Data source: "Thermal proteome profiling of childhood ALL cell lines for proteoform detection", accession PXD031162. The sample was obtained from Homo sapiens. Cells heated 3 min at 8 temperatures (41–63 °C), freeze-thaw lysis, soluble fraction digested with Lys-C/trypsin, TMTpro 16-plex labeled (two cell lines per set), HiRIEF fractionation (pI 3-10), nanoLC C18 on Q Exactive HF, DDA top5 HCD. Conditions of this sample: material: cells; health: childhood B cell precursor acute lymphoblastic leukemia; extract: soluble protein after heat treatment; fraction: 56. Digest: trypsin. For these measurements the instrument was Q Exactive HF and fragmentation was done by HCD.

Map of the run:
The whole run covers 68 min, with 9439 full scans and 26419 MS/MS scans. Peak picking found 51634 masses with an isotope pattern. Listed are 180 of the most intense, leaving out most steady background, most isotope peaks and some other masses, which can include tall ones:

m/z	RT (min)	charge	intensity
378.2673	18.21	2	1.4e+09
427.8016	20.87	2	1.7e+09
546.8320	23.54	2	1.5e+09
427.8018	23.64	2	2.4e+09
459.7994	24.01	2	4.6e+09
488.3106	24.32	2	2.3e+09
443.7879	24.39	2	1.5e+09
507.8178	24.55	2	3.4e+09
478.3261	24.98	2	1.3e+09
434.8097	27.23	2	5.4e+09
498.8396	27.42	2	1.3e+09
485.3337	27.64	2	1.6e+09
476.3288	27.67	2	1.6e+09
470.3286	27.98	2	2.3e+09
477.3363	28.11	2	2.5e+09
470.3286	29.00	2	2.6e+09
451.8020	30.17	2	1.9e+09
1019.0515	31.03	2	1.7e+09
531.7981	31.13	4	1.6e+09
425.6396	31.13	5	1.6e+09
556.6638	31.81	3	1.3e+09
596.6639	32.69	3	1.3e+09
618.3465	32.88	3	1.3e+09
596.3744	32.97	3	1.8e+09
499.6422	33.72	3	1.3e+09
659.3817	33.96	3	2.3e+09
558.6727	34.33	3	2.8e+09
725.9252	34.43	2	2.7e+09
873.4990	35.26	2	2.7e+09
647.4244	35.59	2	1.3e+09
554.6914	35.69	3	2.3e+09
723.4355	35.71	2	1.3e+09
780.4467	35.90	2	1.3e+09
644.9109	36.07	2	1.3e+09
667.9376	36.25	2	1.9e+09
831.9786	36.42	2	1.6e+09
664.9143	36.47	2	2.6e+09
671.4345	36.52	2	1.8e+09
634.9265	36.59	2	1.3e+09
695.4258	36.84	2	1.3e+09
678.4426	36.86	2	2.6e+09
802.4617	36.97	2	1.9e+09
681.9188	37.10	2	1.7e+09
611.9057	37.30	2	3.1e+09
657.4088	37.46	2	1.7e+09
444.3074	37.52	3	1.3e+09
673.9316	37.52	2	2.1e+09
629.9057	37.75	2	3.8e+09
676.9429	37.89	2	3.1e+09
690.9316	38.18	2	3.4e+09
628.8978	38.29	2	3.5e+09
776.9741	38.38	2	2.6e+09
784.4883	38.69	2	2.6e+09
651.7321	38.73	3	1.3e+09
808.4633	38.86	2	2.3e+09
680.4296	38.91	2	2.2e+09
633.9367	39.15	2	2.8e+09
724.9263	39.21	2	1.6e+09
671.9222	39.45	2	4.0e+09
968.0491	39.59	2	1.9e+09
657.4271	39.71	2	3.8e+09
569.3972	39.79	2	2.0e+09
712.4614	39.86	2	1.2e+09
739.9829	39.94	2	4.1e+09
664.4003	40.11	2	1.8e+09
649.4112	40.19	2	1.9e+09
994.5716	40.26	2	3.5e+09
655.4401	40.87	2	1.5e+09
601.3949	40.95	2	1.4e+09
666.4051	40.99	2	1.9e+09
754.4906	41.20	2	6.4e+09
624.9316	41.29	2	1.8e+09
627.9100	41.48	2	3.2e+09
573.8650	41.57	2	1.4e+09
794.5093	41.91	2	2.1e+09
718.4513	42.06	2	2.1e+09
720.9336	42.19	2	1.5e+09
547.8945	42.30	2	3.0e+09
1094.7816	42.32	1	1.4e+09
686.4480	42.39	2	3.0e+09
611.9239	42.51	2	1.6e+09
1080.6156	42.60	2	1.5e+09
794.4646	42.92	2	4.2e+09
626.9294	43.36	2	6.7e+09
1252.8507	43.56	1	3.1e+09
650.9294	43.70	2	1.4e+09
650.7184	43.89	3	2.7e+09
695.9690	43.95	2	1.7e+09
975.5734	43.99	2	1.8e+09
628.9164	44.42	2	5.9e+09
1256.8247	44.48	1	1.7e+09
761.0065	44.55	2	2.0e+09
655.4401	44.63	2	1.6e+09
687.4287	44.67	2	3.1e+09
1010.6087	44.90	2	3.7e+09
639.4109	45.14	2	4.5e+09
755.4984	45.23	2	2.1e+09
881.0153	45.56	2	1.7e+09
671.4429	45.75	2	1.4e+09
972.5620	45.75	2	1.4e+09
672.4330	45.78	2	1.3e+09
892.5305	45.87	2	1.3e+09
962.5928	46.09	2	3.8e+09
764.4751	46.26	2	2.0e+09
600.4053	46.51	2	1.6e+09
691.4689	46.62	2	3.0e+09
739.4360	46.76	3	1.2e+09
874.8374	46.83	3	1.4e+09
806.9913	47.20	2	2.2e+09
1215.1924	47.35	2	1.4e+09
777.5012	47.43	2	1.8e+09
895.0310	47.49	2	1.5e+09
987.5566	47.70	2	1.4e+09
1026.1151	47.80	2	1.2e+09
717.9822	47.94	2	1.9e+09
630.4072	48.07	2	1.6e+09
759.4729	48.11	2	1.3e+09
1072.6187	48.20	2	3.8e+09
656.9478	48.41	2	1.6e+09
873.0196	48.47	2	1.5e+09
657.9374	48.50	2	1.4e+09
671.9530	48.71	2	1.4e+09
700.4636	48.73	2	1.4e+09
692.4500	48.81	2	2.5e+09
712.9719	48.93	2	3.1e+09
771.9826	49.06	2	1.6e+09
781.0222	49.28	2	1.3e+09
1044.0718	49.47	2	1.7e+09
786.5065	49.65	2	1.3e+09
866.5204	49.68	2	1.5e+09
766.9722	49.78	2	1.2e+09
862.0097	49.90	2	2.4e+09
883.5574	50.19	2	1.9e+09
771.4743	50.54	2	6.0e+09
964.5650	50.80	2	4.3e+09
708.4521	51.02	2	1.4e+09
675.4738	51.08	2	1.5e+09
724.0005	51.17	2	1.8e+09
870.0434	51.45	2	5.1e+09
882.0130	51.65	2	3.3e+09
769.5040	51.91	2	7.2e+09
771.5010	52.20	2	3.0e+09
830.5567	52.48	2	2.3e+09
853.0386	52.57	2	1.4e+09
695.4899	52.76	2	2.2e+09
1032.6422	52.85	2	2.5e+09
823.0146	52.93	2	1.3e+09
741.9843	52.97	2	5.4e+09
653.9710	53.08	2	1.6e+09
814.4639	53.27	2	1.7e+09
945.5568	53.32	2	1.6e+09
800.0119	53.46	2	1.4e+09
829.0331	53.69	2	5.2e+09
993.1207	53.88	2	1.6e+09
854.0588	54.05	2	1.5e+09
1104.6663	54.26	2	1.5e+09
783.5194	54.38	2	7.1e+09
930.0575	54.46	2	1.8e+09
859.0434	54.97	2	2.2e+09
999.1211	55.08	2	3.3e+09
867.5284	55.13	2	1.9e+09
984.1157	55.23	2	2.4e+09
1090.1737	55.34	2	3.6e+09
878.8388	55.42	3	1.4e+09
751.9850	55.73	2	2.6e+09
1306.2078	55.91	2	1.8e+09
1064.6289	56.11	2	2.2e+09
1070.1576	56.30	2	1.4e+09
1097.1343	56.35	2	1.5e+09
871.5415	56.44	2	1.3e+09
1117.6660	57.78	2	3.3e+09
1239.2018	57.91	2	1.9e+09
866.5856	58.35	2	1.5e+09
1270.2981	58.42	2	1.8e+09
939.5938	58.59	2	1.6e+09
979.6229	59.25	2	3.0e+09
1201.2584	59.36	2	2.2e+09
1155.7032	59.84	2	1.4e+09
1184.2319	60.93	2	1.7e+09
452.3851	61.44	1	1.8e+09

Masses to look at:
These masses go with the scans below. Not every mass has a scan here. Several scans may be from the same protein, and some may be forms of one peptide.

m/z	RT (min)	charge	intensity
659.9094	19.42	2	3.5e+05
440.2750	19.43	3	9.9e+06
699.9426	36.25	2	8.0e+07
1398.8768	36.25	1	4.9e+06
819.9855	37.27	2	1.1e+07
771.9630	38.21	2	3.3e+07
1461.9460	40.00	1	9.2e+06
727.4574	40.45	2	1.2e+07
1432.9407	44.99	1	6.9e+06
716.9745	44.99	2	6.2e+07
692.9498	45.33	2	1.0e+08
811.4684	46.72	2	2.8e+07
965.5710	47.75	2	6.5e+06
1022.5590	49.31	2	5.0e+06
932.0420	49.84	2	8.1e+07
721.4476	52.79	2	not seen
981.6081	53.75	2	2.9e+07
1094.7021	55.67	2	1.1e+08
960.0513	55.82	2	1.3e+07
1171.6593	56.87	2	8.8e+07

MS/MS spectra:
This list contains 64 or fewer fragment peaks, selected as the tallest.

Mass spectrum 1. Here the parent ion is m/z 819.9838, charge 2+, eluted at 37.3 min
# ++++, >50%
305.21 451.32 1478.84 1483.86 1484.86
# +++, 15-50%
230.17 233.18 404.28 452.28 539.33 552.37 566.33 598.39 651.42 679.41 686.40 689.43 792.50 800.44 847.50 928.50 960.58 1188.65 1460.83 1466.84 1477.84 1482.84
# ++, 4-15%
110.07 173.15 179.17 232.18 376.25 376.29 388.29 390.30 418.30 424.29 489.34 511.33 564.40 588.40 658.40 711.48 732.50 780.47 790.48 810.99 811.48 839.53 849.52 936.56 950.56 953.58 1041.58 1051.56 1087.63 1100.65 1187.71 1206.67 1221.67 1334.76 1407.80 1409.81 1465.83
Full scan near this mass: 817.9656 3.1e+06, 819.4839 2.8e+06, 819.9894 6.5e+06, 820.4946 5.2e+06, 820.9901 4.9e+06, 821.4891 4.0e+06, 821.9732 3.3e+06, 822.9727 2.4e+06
Call: [TMTpro]-PHFNQLFK[TMTpro]
Confidence in the match: 99%
Could also be: none close
Labelled peaks: y1 at 451.32; y2 at 598.39; y3 at 711.48; y4 at 839.53; y5 at 953.58; y6 at 1100.65; b2 at 539.33; b3 at 686.40; b4 at 800.44; b5 at 928.50; b6 at 1041.58; b7 at 1188.65; a2 at 511.33; a3 at 658.40; immonium H at 110.07; tag ion at 305.21

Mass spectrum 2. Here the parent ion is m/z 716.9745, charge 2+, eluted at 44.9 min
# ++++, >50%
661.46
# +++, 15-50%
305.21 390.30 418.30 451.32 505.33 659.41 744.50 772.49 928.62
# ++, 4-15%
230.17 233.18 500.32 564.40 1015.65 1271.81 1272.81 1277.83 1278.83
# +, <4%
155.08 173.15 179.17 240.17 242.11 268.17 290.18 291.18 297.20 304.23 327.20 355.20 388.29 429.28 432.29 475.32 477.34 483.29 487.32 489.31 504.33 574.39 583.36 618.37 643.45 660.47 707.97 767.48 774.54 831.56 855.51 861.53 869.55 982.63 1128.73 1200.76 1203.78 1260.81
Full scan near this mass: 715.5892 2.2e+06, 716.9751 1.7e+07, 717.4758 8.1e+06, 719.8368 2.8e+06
Call: [TMTpro]-LSPGIPLK[TMTpro]
Confidence in the match: 99%
Could also be: none close
Labelled peaks: y1 at 451.32; y2 at 564.40; y3 at 661.46; y4 at 774.54; y5 at 831.56; y6 at 928.62; y7 at 1015.65; b1 at 418.30; b2 at 505.33; b4 at 659.41; b5 at 772.49; b6 at 869.55; b7 at 982.63; y3-H2O at 643.45; b2-H2O at 487.32; a1 at 390.30; a2 at 477.34; a3 at 574.39; a5 at 744.50; precursor-H2O++ at 707.97; int. PG at 155.08; int. SPG at 242.11; int. PGI at 268.17; int. SPGI at 355.20; tag ion at 305.21

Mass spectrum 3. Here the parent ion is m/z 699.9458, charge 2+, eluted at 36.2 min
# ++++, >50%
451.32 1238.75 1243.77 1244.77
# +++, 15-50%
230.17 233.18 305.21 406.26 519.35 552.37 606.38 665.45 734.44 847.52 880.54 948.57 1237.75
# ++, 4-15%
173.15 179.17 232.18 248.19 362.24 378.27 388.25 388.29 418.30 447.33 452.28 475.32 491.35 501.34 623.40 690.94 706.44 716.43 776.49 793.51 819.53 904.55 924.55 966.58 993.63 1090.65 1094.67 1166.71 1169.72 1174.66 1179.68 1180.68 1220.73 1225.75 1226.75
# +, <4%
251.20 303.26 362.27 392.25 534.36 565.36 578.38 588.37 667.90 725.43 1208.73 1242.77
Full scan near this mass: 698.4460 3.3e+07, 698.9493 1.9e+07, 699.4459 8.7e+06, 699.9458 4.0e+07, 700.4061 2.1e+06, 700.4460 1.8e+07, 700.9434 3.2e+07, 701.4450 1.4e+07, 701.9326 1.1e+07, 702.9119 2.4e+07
Call: [TMTpro]-TLSQLTK[TMTpro]
Confidence in the match: 99%
Could also be: none close
Labelled peaks: y1 at 451.32; y2 at 552.37; y3 at 665.45; y4 at 793.51; y5 at 880.54; y6 at 993.63; b1 at 406.26; b2 at 519.35; b3 at 606.38; b4 at 734.44; b5 at 847.52; b6 at 948.57; y2-H2O at 534.36; y4-NH3 at 776.49; y4-H2O++ at 388.25; b2-H2O at 501.34; b3-H2O at 588.37; b4-H2O at 716.43; a1 at 378.27; a2 at 491.35; a3 at 578.38; a4 at 706.44; a5 at 819.53; precursor-H2O++ at 690.94; tag ion at 305.21

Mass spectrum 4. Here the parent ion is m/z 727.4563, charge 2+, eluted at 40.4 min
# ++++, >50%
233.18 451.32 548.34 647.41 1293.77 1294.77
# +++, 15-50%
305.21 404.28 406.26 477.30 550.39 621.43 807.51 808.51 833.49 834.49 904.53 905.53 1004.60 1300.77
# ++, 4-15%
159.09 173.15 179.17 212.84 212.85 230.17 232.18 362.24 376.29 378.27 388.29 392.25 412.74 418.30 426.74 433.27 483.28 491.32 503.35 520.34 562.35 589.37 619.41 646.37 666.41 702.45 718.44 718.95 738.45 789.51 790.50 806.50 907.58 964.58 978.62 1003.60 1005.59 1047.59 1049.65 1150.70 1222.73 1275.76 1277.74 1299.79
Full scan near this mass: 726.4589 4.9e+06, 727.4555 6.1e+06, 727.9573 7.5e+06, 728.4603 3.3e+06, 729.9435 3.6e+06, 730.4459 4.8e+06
Call: [TMTpro]-TAAVWAVK[TMTpro]
Confidence in the match: 99%
Could also be: none close
Labelled peaks: y1 at 451.32; y2 at 550.39; y3 at 621.43; y4 at 807.51; b1 at 406.26; b2 at 477.30; b3 at 548.34; b4 at 647.41; b5 at 833.49; b6 at 904.53; b7 at 1003.60; a1 at 378.27; a3 at 520.34; a4 at 619.41; precursor-H2O++ at 718.44; immonium W at 159.09; tag ion at 305.21

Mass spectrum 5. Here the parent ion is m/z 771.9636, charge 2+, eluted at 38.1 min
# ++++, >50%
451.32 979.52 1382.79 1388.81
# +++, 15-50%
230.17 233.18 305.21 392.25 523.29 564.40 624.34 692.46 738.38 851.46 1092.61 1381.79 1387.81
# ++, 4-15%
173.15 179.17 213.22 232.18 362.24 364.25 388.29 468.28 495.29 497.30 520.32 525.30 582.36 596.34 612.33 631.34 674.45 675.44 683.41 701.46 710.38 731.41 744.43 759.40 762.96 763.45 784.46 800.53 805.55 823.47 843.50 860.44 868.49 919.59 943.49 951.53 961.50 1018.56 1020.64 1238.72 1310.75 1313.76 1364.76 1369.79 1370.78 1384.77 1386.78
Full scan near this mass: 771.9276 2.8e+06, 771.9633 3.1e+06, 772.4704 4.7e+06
Call: [TMTpro]-SMTNLQIK[TMTpro]
Confidence in the match: 99%
Could also be: none close
Labelled peaks: y1 at 451.32; y2 at 564.40; y3 at 692.46; y4 at 805.55; y5 at 919.59; y6 at 1020.64; b1 at 392.25; b2 at 523.29; b3 at 624.34; b4 at 738.38; b5 at 851.46; b6 at 979.52; b7 at 1092.61; y3-H2O at 674.45; y3-NH3 at 675.44; a1 at 364.25; a2 at 495.29; a3 at 596.34; a4 at 710.38; a5 at 823.47; a6 at 951.53; precursor-H2O++ at 762.96; precursor-NH3++ at 763.45; tag ion at 305.21

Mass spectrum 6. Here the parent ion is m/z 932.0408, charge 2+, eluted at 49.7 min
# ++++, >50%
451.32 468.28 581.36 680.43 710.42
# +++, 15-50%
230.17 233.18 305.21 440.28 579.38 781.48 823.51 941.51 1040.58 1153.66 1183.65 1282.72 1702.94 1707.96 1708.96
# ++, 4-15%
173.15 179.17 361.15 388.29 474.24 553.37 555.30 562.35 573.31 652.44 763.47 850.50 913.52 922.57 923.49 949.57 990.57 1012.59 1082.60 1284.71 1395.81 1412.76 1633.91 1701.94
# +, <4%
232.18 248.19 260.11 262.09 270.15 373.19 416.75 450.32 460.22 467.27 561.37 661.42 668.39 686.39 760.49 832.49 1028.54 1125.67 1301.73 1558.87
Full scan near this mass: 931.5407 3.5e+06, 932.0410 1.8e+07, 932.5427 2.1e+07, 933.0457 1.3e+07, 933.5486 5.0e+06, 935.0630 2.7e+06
Call: [TMTpro]-YIVTC[Carbamidomethyl]VIMQK[TMTpro]
Confidence in the match: 99%
Could also be: none close
Labelled peaks: y1 at 451.32; y2 at 579.38; y3 at 710.42; y4 at 823.51; y5 at 922.57; y6 at 1082.60; y7 at 1183.65; y8 at 1282.72; y9 at 1395.81; b1 at 468.28; b2 at 581.36; b3 at 680.43; b4 at 781.48; b5 at 941.51; b6 at 1040.58; b7 at 1153.66; b8 at 1284.71; b9 at 1412.76; y2-H2O at 561.37; y2-NH3 at 562.35; b4-H2O at 763.47; b5-H2O at 923.49; a1 at 440.28; a2 at 553.37; a3 at 652.44; a5 at 913.52; a6 at 1012.59; a7 at 1125.67; int. C[Carbamidomethyl]V at 260.11; int. TC[Carbamidomethyl] at 262.09; int. VTC[Carbamidomethyl] at 361.15; int. C[Carbamidomethyl]VI at 373.19; int. VTC[Carbamidomethyl]V at 460.22; int. IVTC[Carbamidomethyl] at 474.24; tag ion at 305.21

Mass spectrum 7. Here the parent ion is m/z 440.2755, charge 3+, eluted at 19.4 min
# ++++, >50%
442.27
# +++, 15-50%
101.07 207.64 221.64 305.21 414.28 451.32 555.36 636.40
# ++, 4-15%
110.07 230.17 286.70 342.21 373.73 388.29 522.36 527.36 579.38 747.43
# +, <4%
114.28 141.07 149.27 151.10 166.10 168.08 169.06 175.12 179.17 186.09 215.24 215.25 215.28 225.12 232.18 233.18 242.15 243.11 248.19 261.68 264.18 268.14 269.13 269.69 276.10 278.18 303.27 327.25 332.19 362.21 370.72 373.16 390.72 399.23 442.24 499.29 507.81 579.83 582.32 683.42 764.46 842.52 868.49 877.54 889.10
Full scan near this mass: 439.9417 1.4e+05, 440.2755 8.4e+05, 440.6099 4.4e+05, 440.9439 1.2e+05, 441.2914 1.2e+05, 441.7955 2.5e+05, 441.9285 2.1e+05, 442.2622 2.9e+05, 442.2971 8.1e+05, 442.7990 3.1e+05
Call: [TMTpro]-HLQGGAK[TMTpro]
Confidence in the match: 98%
Could also be: none close
Labelled peaks: y1 at 451.32; y2 at 522.36; y2++ at 261.68; y3 at 579.38; y4 at 636.40; y5 at 764.46; y6 at 877.54; b1 at 442.27; b1++ at 221.64; b2 at 555.36; b2++ at 278.18; b3 at 683.42; b3++ at 342.21; b4++ at 370.72; b5++ at 399.23; b6 at 868.49; y5-NH3 at 747.43; b4-NH3++ at 362.21; b5-NH3++ at 390.72; a1 at 414.28; a2 at 527.36; int. QG at 186.09; int. LQ at 242.15; int. QGG at 243.11; immonium Q at 101.07; immonium H at 110.07; tag ion at 305.21

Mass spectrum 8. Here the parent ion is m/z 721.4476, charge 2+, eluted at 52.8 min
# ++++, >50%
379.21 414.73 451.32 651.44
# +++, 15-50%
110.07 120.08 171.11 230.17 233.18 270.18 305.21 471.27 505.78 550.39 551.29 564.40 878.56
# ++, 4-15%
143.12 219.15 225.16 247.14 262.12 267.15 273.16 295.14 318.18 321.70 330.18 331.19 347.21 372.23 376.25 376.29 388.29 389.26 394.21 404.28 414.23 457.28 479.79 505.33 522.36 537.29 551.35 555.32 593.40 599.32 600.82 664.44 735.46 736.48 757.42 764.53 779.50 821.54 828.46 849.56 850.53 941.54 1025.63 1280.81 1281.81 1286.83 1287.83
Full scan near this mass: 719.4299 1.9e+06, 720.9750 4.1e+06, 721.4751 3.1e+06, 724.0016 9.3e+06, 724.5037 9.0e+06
Call: VAVFFGGLSIK[TMTpro]
Confidence in the match: 90%
Could also be: none close
Labelled peaks: y1 at 451.32; y2 at 564.40; y3 at 651.44; y4 at 764.53; y5 at 821.54; y6 at 878.56; y7 at 1025.63; b2 at 171.11; b3 at 270.18; a2 at 143.12; int. FGG at 262.12; int. AVF at 318.18; int. VFF at 394.21; immonium F at 120.08; tag ion at 305.21

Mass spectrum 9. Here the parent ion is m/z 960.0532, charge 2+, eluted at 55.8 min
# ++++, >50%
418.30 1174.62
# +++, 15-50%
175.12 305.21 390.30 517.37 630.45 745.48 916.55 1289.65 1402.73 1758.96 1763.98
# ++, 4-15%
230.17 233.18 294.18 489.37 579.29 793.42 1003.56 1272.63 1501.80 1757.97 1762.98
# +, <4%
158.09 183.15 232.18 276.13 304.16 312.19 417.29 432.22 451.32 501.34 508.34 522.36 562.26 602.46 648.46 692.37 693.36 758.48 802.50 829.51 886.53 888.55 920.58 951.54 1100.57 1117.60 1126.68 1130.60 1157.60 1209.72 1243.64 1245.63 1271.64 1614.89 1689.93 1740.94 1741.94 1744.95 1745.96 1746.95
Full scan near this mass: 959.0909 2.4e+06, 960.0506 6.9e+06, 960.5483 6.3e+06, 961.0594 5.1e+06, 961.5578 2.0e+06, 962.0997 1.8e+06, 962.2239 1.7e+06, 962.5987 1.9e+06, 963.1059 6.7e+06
Call: [TMTpro]-LVIN[Deamidated]GNPITIFQER
Confidence in the match: 99%
Could also be: none close
Labelled peaks: y1 at 175.12; y2 at 304.16; y3 at 432.22; y4 at 579.29; y5 at 692.37; y6 at 793.42; y8 at 1003.56; y9 at 1117.60; y10 at 1174.62; y11 at 1289.65; y12 at 1402.73; y13 at 1501.80; b1 at 418.30; b2 at 517.37; b3 at 630.45; b4 at 745.48; b5 at 802.50; b6 at 916.55; b8 at 1126.68; y1-NH3 at 158.09; y4-NH3 at 562.26; y9-NH3 at 1100.57; y10-NH3 at 1157.60; y11-H2O at 1271.64; y11-NH3 at 1272.63; y12-NH3++ at 693.36; b9-H2O at 1209.72; a1 at 390.30; a2 at 489.37; a3 at 602.46; a6 at 888.55; precursor-NH3++ at 951.54; int. FQ at 276.13; int. PIT-H2O at 294.18; int. PIT at 312.19; tag ion at 305.21

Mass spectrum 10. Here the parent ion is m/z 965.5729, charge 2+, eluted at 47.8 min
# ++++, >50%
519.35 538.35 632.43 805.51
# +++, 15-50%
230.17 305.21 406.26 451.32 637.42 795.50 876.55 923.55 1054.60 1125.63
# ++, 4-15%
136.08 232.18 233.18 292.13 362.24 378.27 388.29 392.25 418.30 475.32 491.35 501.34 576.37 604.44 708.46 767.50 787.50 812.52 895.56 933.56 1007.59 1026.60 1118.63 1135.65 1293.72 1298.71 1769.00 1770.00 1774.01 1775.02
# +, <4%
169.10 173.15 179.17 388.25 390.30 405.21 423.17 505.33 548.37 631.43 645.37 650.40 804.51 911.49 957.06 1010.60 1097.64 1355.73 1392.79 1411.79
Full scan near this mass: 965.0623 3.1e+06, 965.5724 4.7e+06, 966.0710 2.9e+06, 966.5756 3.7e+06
Call: [TMTpro]-TLIYQMAPAVSK[TMTpro]
Confidence in the match: 99%
Could also be: none close
Labelled peaks: y1 at 451.32; y2 at 538.35; y3 at 637.42; y4 at 708.46; y5 at 805.51; y6 at 876.55; y7 at 1007.59; y8 at 1135.65; y9 at 1298.71; y10 at 1411.79; b1 at 406.26; b2 at 519.35; b3 at 632.43; b4 at 795.50; b5 at 923.55; b6 at 1054.60; b7 at 1125.63; b9 at 1293.72; b10 at 1392.79; y5-H2O at 787.50; y8-NH3 at 1118.63; b2-H2O at 501.34; a1 at 378.27; a2 at 491.35; a3 at 604.44; a4 at 767.50; a5 at 895.56; a6 at 1026.60; a7 at 1097.64; precursor-NH3++ at 957.06; int. AP at 169.10; int. YQ at 292.13; int. IYQ at 405.21; int. YQM at 423.17; immonium Y at 136.08; tag ion at 305.21

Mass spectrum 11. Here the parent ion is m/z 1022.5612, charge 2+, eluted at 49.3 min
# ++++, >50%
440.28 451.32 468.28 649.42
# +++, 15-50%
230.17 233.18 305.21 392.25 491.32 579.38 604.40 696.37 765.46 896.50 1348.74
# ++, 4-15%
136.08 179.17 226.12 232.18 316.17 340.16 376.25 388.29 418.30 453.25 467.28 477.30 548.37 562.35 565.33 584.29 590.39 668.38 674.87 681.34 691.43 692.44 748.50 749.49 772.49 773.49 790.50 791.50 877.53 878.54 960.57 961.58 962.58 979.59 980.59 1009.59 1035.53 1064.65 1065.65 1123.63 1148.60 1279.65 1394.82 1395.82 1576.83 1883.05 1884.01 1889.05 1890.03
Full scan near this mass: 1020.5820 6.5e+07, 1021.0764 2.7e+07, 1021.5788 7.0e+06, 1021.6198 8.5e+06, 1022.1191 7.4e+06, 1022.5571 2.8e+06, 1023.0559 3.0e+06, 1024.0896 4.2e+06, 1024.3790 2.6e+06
Call: [TMTpro]-YPMPQNLMWQK[TMTpro]
Confidence in the match: 99%
Could also be: none close
Labelled peaks: y1 at 451.32; y2 at 579.38; y3 at 765.46; y4 at 896.50; y5 at 1009.59; y6 at 1123.63; y8 at 1348.74; y8++ at 674.87; y10 at 1576.83; b1 at 468.28; b2 at 565.33; b3 at 696.37; b6 at 1035.53; b8 at 1279.65; y2-NH3 at 562.35; a1 at 440.28; a3 at 668.38; int. PQ at 226.12; int. PQN at 340.16; int. PQNL at 453.25; int. PQNLM at 584.29; int. PMPQNL at 681.34; immonium Y at 136.08; tag ion at 305.21

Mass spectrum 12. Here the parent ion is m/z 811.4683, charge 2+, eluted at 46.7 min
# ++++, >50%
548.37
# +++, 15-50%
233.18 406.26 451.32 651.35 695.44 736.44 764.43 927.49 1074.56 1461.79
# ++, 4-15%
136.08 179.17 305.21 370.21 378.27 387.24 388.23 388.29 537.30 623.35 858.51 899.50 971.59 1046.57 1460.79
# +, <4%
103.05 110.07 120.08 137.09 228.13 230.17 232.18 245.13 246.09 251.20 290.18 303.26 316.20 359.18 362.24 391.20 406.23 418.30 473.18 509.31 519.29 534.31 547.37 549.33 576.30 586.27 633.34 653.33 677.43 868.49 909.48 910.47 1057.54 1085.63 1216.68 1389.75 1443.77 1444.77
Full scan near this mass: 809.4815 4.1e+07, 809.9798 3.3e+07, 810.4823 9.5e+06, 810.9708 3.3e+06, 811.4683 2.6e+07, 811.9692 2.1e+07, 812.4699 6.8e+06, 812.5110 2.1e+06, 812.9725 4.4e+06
Call: [TMTpro]-TMNIYFPK[TMTpro]
Confidence in the match: 99%
Could also be: none close
Labelled peaks: y1 at 451.32; y2 at 548.37; y3 at 695.44; y4 at 858.51; y5 at 971.59; y6 at 1085.63; y7 at 1216.68; b1 at 406.26; b2 at 537.30; b3 at 651.35; b4 at 764.43; b5 at 927.49; b6 at 1074.56; y3-H2O at 677.43; b2-H2O at 519.29; b3-H2O at 633.34; b5-H2O at 909.48; b5-NH3 at 910.47; b6-NH3 at 1057.54; a1 at 378.27; a2 at 509.31; a3 at 623.35; a4 at 736.44; a5 at 899.50; a6 at 1046.57; int. NI at 228.13; int. FP at 245.13; int. MN at 246.09; int. MNI at 359.18; int. NIY at 391.20; immonium F at 120.08; immonium Y at 136.08; tag ion at 305.21

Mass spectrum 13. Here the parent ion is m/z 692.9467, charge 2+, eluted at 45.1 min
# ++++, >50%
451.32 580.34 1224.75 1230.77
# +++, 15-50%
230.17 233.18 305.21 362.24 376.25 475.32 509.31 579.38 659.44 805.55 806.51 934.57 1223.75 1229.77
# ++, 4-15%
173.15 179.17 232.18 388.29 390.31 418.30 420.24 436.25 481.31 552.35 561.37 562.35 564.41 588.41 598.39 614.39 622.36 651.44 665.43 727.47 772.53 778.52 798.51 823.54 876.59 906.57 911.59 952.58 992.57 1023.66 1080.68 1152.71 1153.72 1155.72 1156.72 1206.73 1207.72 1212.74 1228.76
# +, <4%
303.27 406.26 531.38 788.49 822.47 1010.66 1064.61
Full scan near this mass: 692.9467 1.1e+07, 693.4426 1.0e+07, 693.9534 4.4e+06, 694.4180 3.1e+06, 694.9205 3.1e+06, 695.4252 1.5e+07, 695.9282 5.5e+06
Call: [TMTpro]-GFALLQK[TMTpro]
Confidence in the match: 90%
Could also be: none close
Labelled peaks: y1 at 451.32; y2 at 579.38; y4 at 805.55; y5 at 876.59; y6 at 1023.66; b1 at 362.24; b2 at 509.31; b3 at 580.34; b5 at 806.51; b6 at 934.57; y2-H2O at 561.37; y2-NH3 at 562.35; a2 at 481.31; a3 at 552.35; a5 at 778.52; a6 at 906.57; tag ion at 305.21

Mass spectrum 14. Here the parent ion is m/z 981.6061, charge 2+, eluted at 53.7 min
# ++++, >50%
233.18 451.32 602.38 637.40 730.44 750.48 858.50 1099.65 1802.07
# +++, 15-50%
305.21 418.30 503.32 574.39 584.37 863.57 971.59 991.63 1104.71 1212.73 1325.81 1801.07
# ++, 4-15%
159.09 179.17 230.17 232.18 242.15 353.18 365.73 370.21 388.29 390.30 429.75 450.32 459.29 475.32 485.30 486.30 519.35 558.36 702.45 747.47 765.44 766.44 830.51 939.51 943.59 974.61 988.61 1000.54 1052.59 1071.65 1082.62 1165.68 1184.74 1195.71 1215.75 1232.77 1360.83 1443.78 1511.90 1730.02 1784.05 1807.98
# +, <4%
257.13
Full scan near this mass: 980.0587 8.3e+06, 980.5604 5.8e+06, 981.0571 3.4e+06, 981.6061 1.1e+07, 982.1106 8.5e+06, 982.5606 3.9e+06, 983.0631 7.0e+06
Call: [TMTpro]-PTVQQLQILWK[TMTpro]
Confidence in the match: 99%
Could also be: none close
Labelled peaks: y1 at 451.32; y2 at 637.40; y3 at 750.48; y4 at 863.57; y5 at 991.63; y6 at 1104.71; y7 at 1232.77; y8 at 1360.83; b2 at 503.32; b3 at 602.38; b4 at 730.44; b5 at 858.50; b6 at 971.59; b7 at 1099.65; b8 at 1212.73; b9 at 1325.81; b10 at 1511.90; y5-NH3 at 974.61; y7-NH3 at 1215.75; b2-H2O at 485.30; b3-H2O at 584.37; b7-NH3 at 1082.62; b8-NH3 at 1195.71; a2 at 475.32; a3 at 574.39; a4 at 702.45; a5 at 830.51; a6 at 943.59; a7 at 1071.65; a8 at 1184.74; int. QL at 242.15; int. QQ at 257.13; int. QQL at 370.21; immonium W at 159.09; tag ion at 305.21

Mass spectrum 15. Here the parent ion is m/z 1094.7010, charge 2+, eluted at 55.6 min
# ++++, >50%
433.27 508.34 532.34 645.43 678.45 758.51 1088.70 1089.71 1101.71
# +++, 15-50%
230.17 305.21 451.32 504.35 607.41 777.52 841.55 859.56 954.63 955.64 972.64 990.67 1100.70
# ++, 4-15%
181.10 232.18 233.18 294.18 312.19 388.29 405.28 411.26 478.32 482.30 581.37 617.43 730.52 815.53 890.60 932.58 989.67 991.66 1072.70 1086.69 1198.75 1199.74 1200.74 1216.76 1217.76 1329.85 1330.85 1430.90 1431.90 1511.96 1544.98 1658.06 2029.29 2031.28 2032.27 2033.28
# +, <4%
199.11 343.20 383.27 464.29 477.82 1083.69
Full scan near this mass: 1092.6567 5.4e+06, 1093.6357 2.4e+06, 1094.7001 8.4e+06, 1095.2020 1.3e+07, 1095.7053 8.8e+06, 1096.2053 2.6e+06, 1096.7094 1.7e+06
Call: [TMTpro]-QVILTLQPTLVAVGK[TMTpro]
Confidence in the match: 99%
Could also be: none close
Labelled peaks: y1 at 451.32; y2 at 508.34; y3 at 607.41; y4 at 678.45; y5 at 777.52; y6 at 890.60; y8 at 1088.70; y9 at 1216.76; y10 at 1329.85; y11 at 1430.90; b1 at 433.27; b2 at 532.34; b3 at 645.43; b4 at 758.51; b5 at 859.56; b6 at 972.64; b7 at 1100.70; y9-H2O at 1198.75; y9-NH3 at 1199.74; b5-H2O at 841.55; b6-H2O at 954.63; a1 at 405.28; a2 at 504.35; a3 at 617.43; a4 at 730.52; a7 at 1072.70; int. PT-H2O at 181.10; int. PT at 199.11; int. PTL-H2O at 294.18; int. PTL at 312.19; int. TLQ at 343.20; int. LVAV at 383.27; int. PTLV at 411.26; int. PTLVA at 482.30; int. PTLVAV at 581.37; tag ion at 305.21; b6-H2O M+1 at 955.64; y8 M+1 at 1089.71; b7 M+1 at 1101.71; y9-NH3 M+1 at 1200.74; y9 M+1 at 1217.76; y10 M+1 at 1330.85

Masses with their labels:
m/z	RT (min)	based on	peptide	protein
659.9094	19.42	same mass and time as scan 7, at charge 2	[TMTpro]-HLQGGAK[TMTpro]	GAPDH
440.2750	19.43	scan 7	[TMTpro]-HLQGGAK[TMTpro]	GAPDH
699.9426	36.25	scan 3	[TMTpro]-TLSQLTK[TMTpro]	DYNLT1
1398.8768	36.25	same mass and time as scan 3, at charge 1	[TMTpro]-TLSQLTK[TMTpro]	DYNLT1
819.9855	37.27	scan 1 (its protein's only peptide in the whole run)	[TMTpro]-PHFNQLFK[TMTpro]	LIMA1 (rests on one peptide)
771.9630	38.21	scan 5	[TMTpro]-SMTNLQIK[TMTpro]	DDX19A
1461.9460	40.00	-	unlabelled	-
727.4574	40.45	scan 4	[TMTpro]-TAAVWAVK[TMTpro]	PLAA
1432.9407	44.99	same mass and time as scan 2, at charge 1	[TMTpro]-LSPGIPLK[TMTpro]	LIG1
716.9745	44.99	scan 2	[TMTpro]-LSPGIPLK[TMTpro]	LIG1
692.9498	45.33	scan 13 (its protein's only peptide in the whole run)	[TMTpro]-GFALLQK[TMTpro]	GPATCH11 (rests on one peptide)
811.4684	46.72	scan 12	[TMTpro]-TMNIYFPK[TMTpro]	PLAA
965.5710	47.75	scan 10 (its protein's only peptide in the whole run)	[TMTpro]-TLIYQMAPAVSK[TMTpro]	APC (rests on one peptide)
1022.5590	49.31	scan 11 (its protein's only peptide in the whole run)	[TMTpro]-YPMPQNLMWQK[TMTpro]	KLHL11 (rests on one peptide)
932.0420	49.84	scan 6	[TMTpro]-YIVTC[Carbamidomethyl]VIMQK[TMTpro]	DYNLT1
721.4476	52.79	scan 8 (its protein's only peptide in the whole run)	VAVFFGGLSIK[TMTpro]	DDX39B (rests on one peptide)
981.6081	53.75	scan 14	[TMTpro]-PTVQQLQILWK[TMTpro]	PLAA
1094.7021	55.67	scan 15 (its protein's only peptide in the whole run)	[TMTpro]-QVILTLQPTLVAVGK[TMTpro]	ICAM2 (rests on one peptide)
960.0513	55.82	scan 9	[TMTpro]-LVIN[Deamidated]GNPITIFQER	GAPDH
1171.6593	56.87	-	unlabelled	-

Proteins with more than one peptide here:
- Scans 3 and 6: 2 peptides of Dynein light chain Tctex-type 1 (DYNLT1, P63172). These scans cover residues 50-56 and 63-72 of its 113 residues.
- Scans 4, 12 and 14: 3 peptides of Phospholipase A-2-activating protein (PLAA, Q9Y263). These scans cover residues 151-158, 530-537 and 591-601 of its 795 residues.
- Scans 7 and 9: 2 peptides of Glyceraldehyde-3-phosphate dehydrogenase (GAPDH, P04406). These scans cover residues 67-80 and 111-117 of its 335 residues.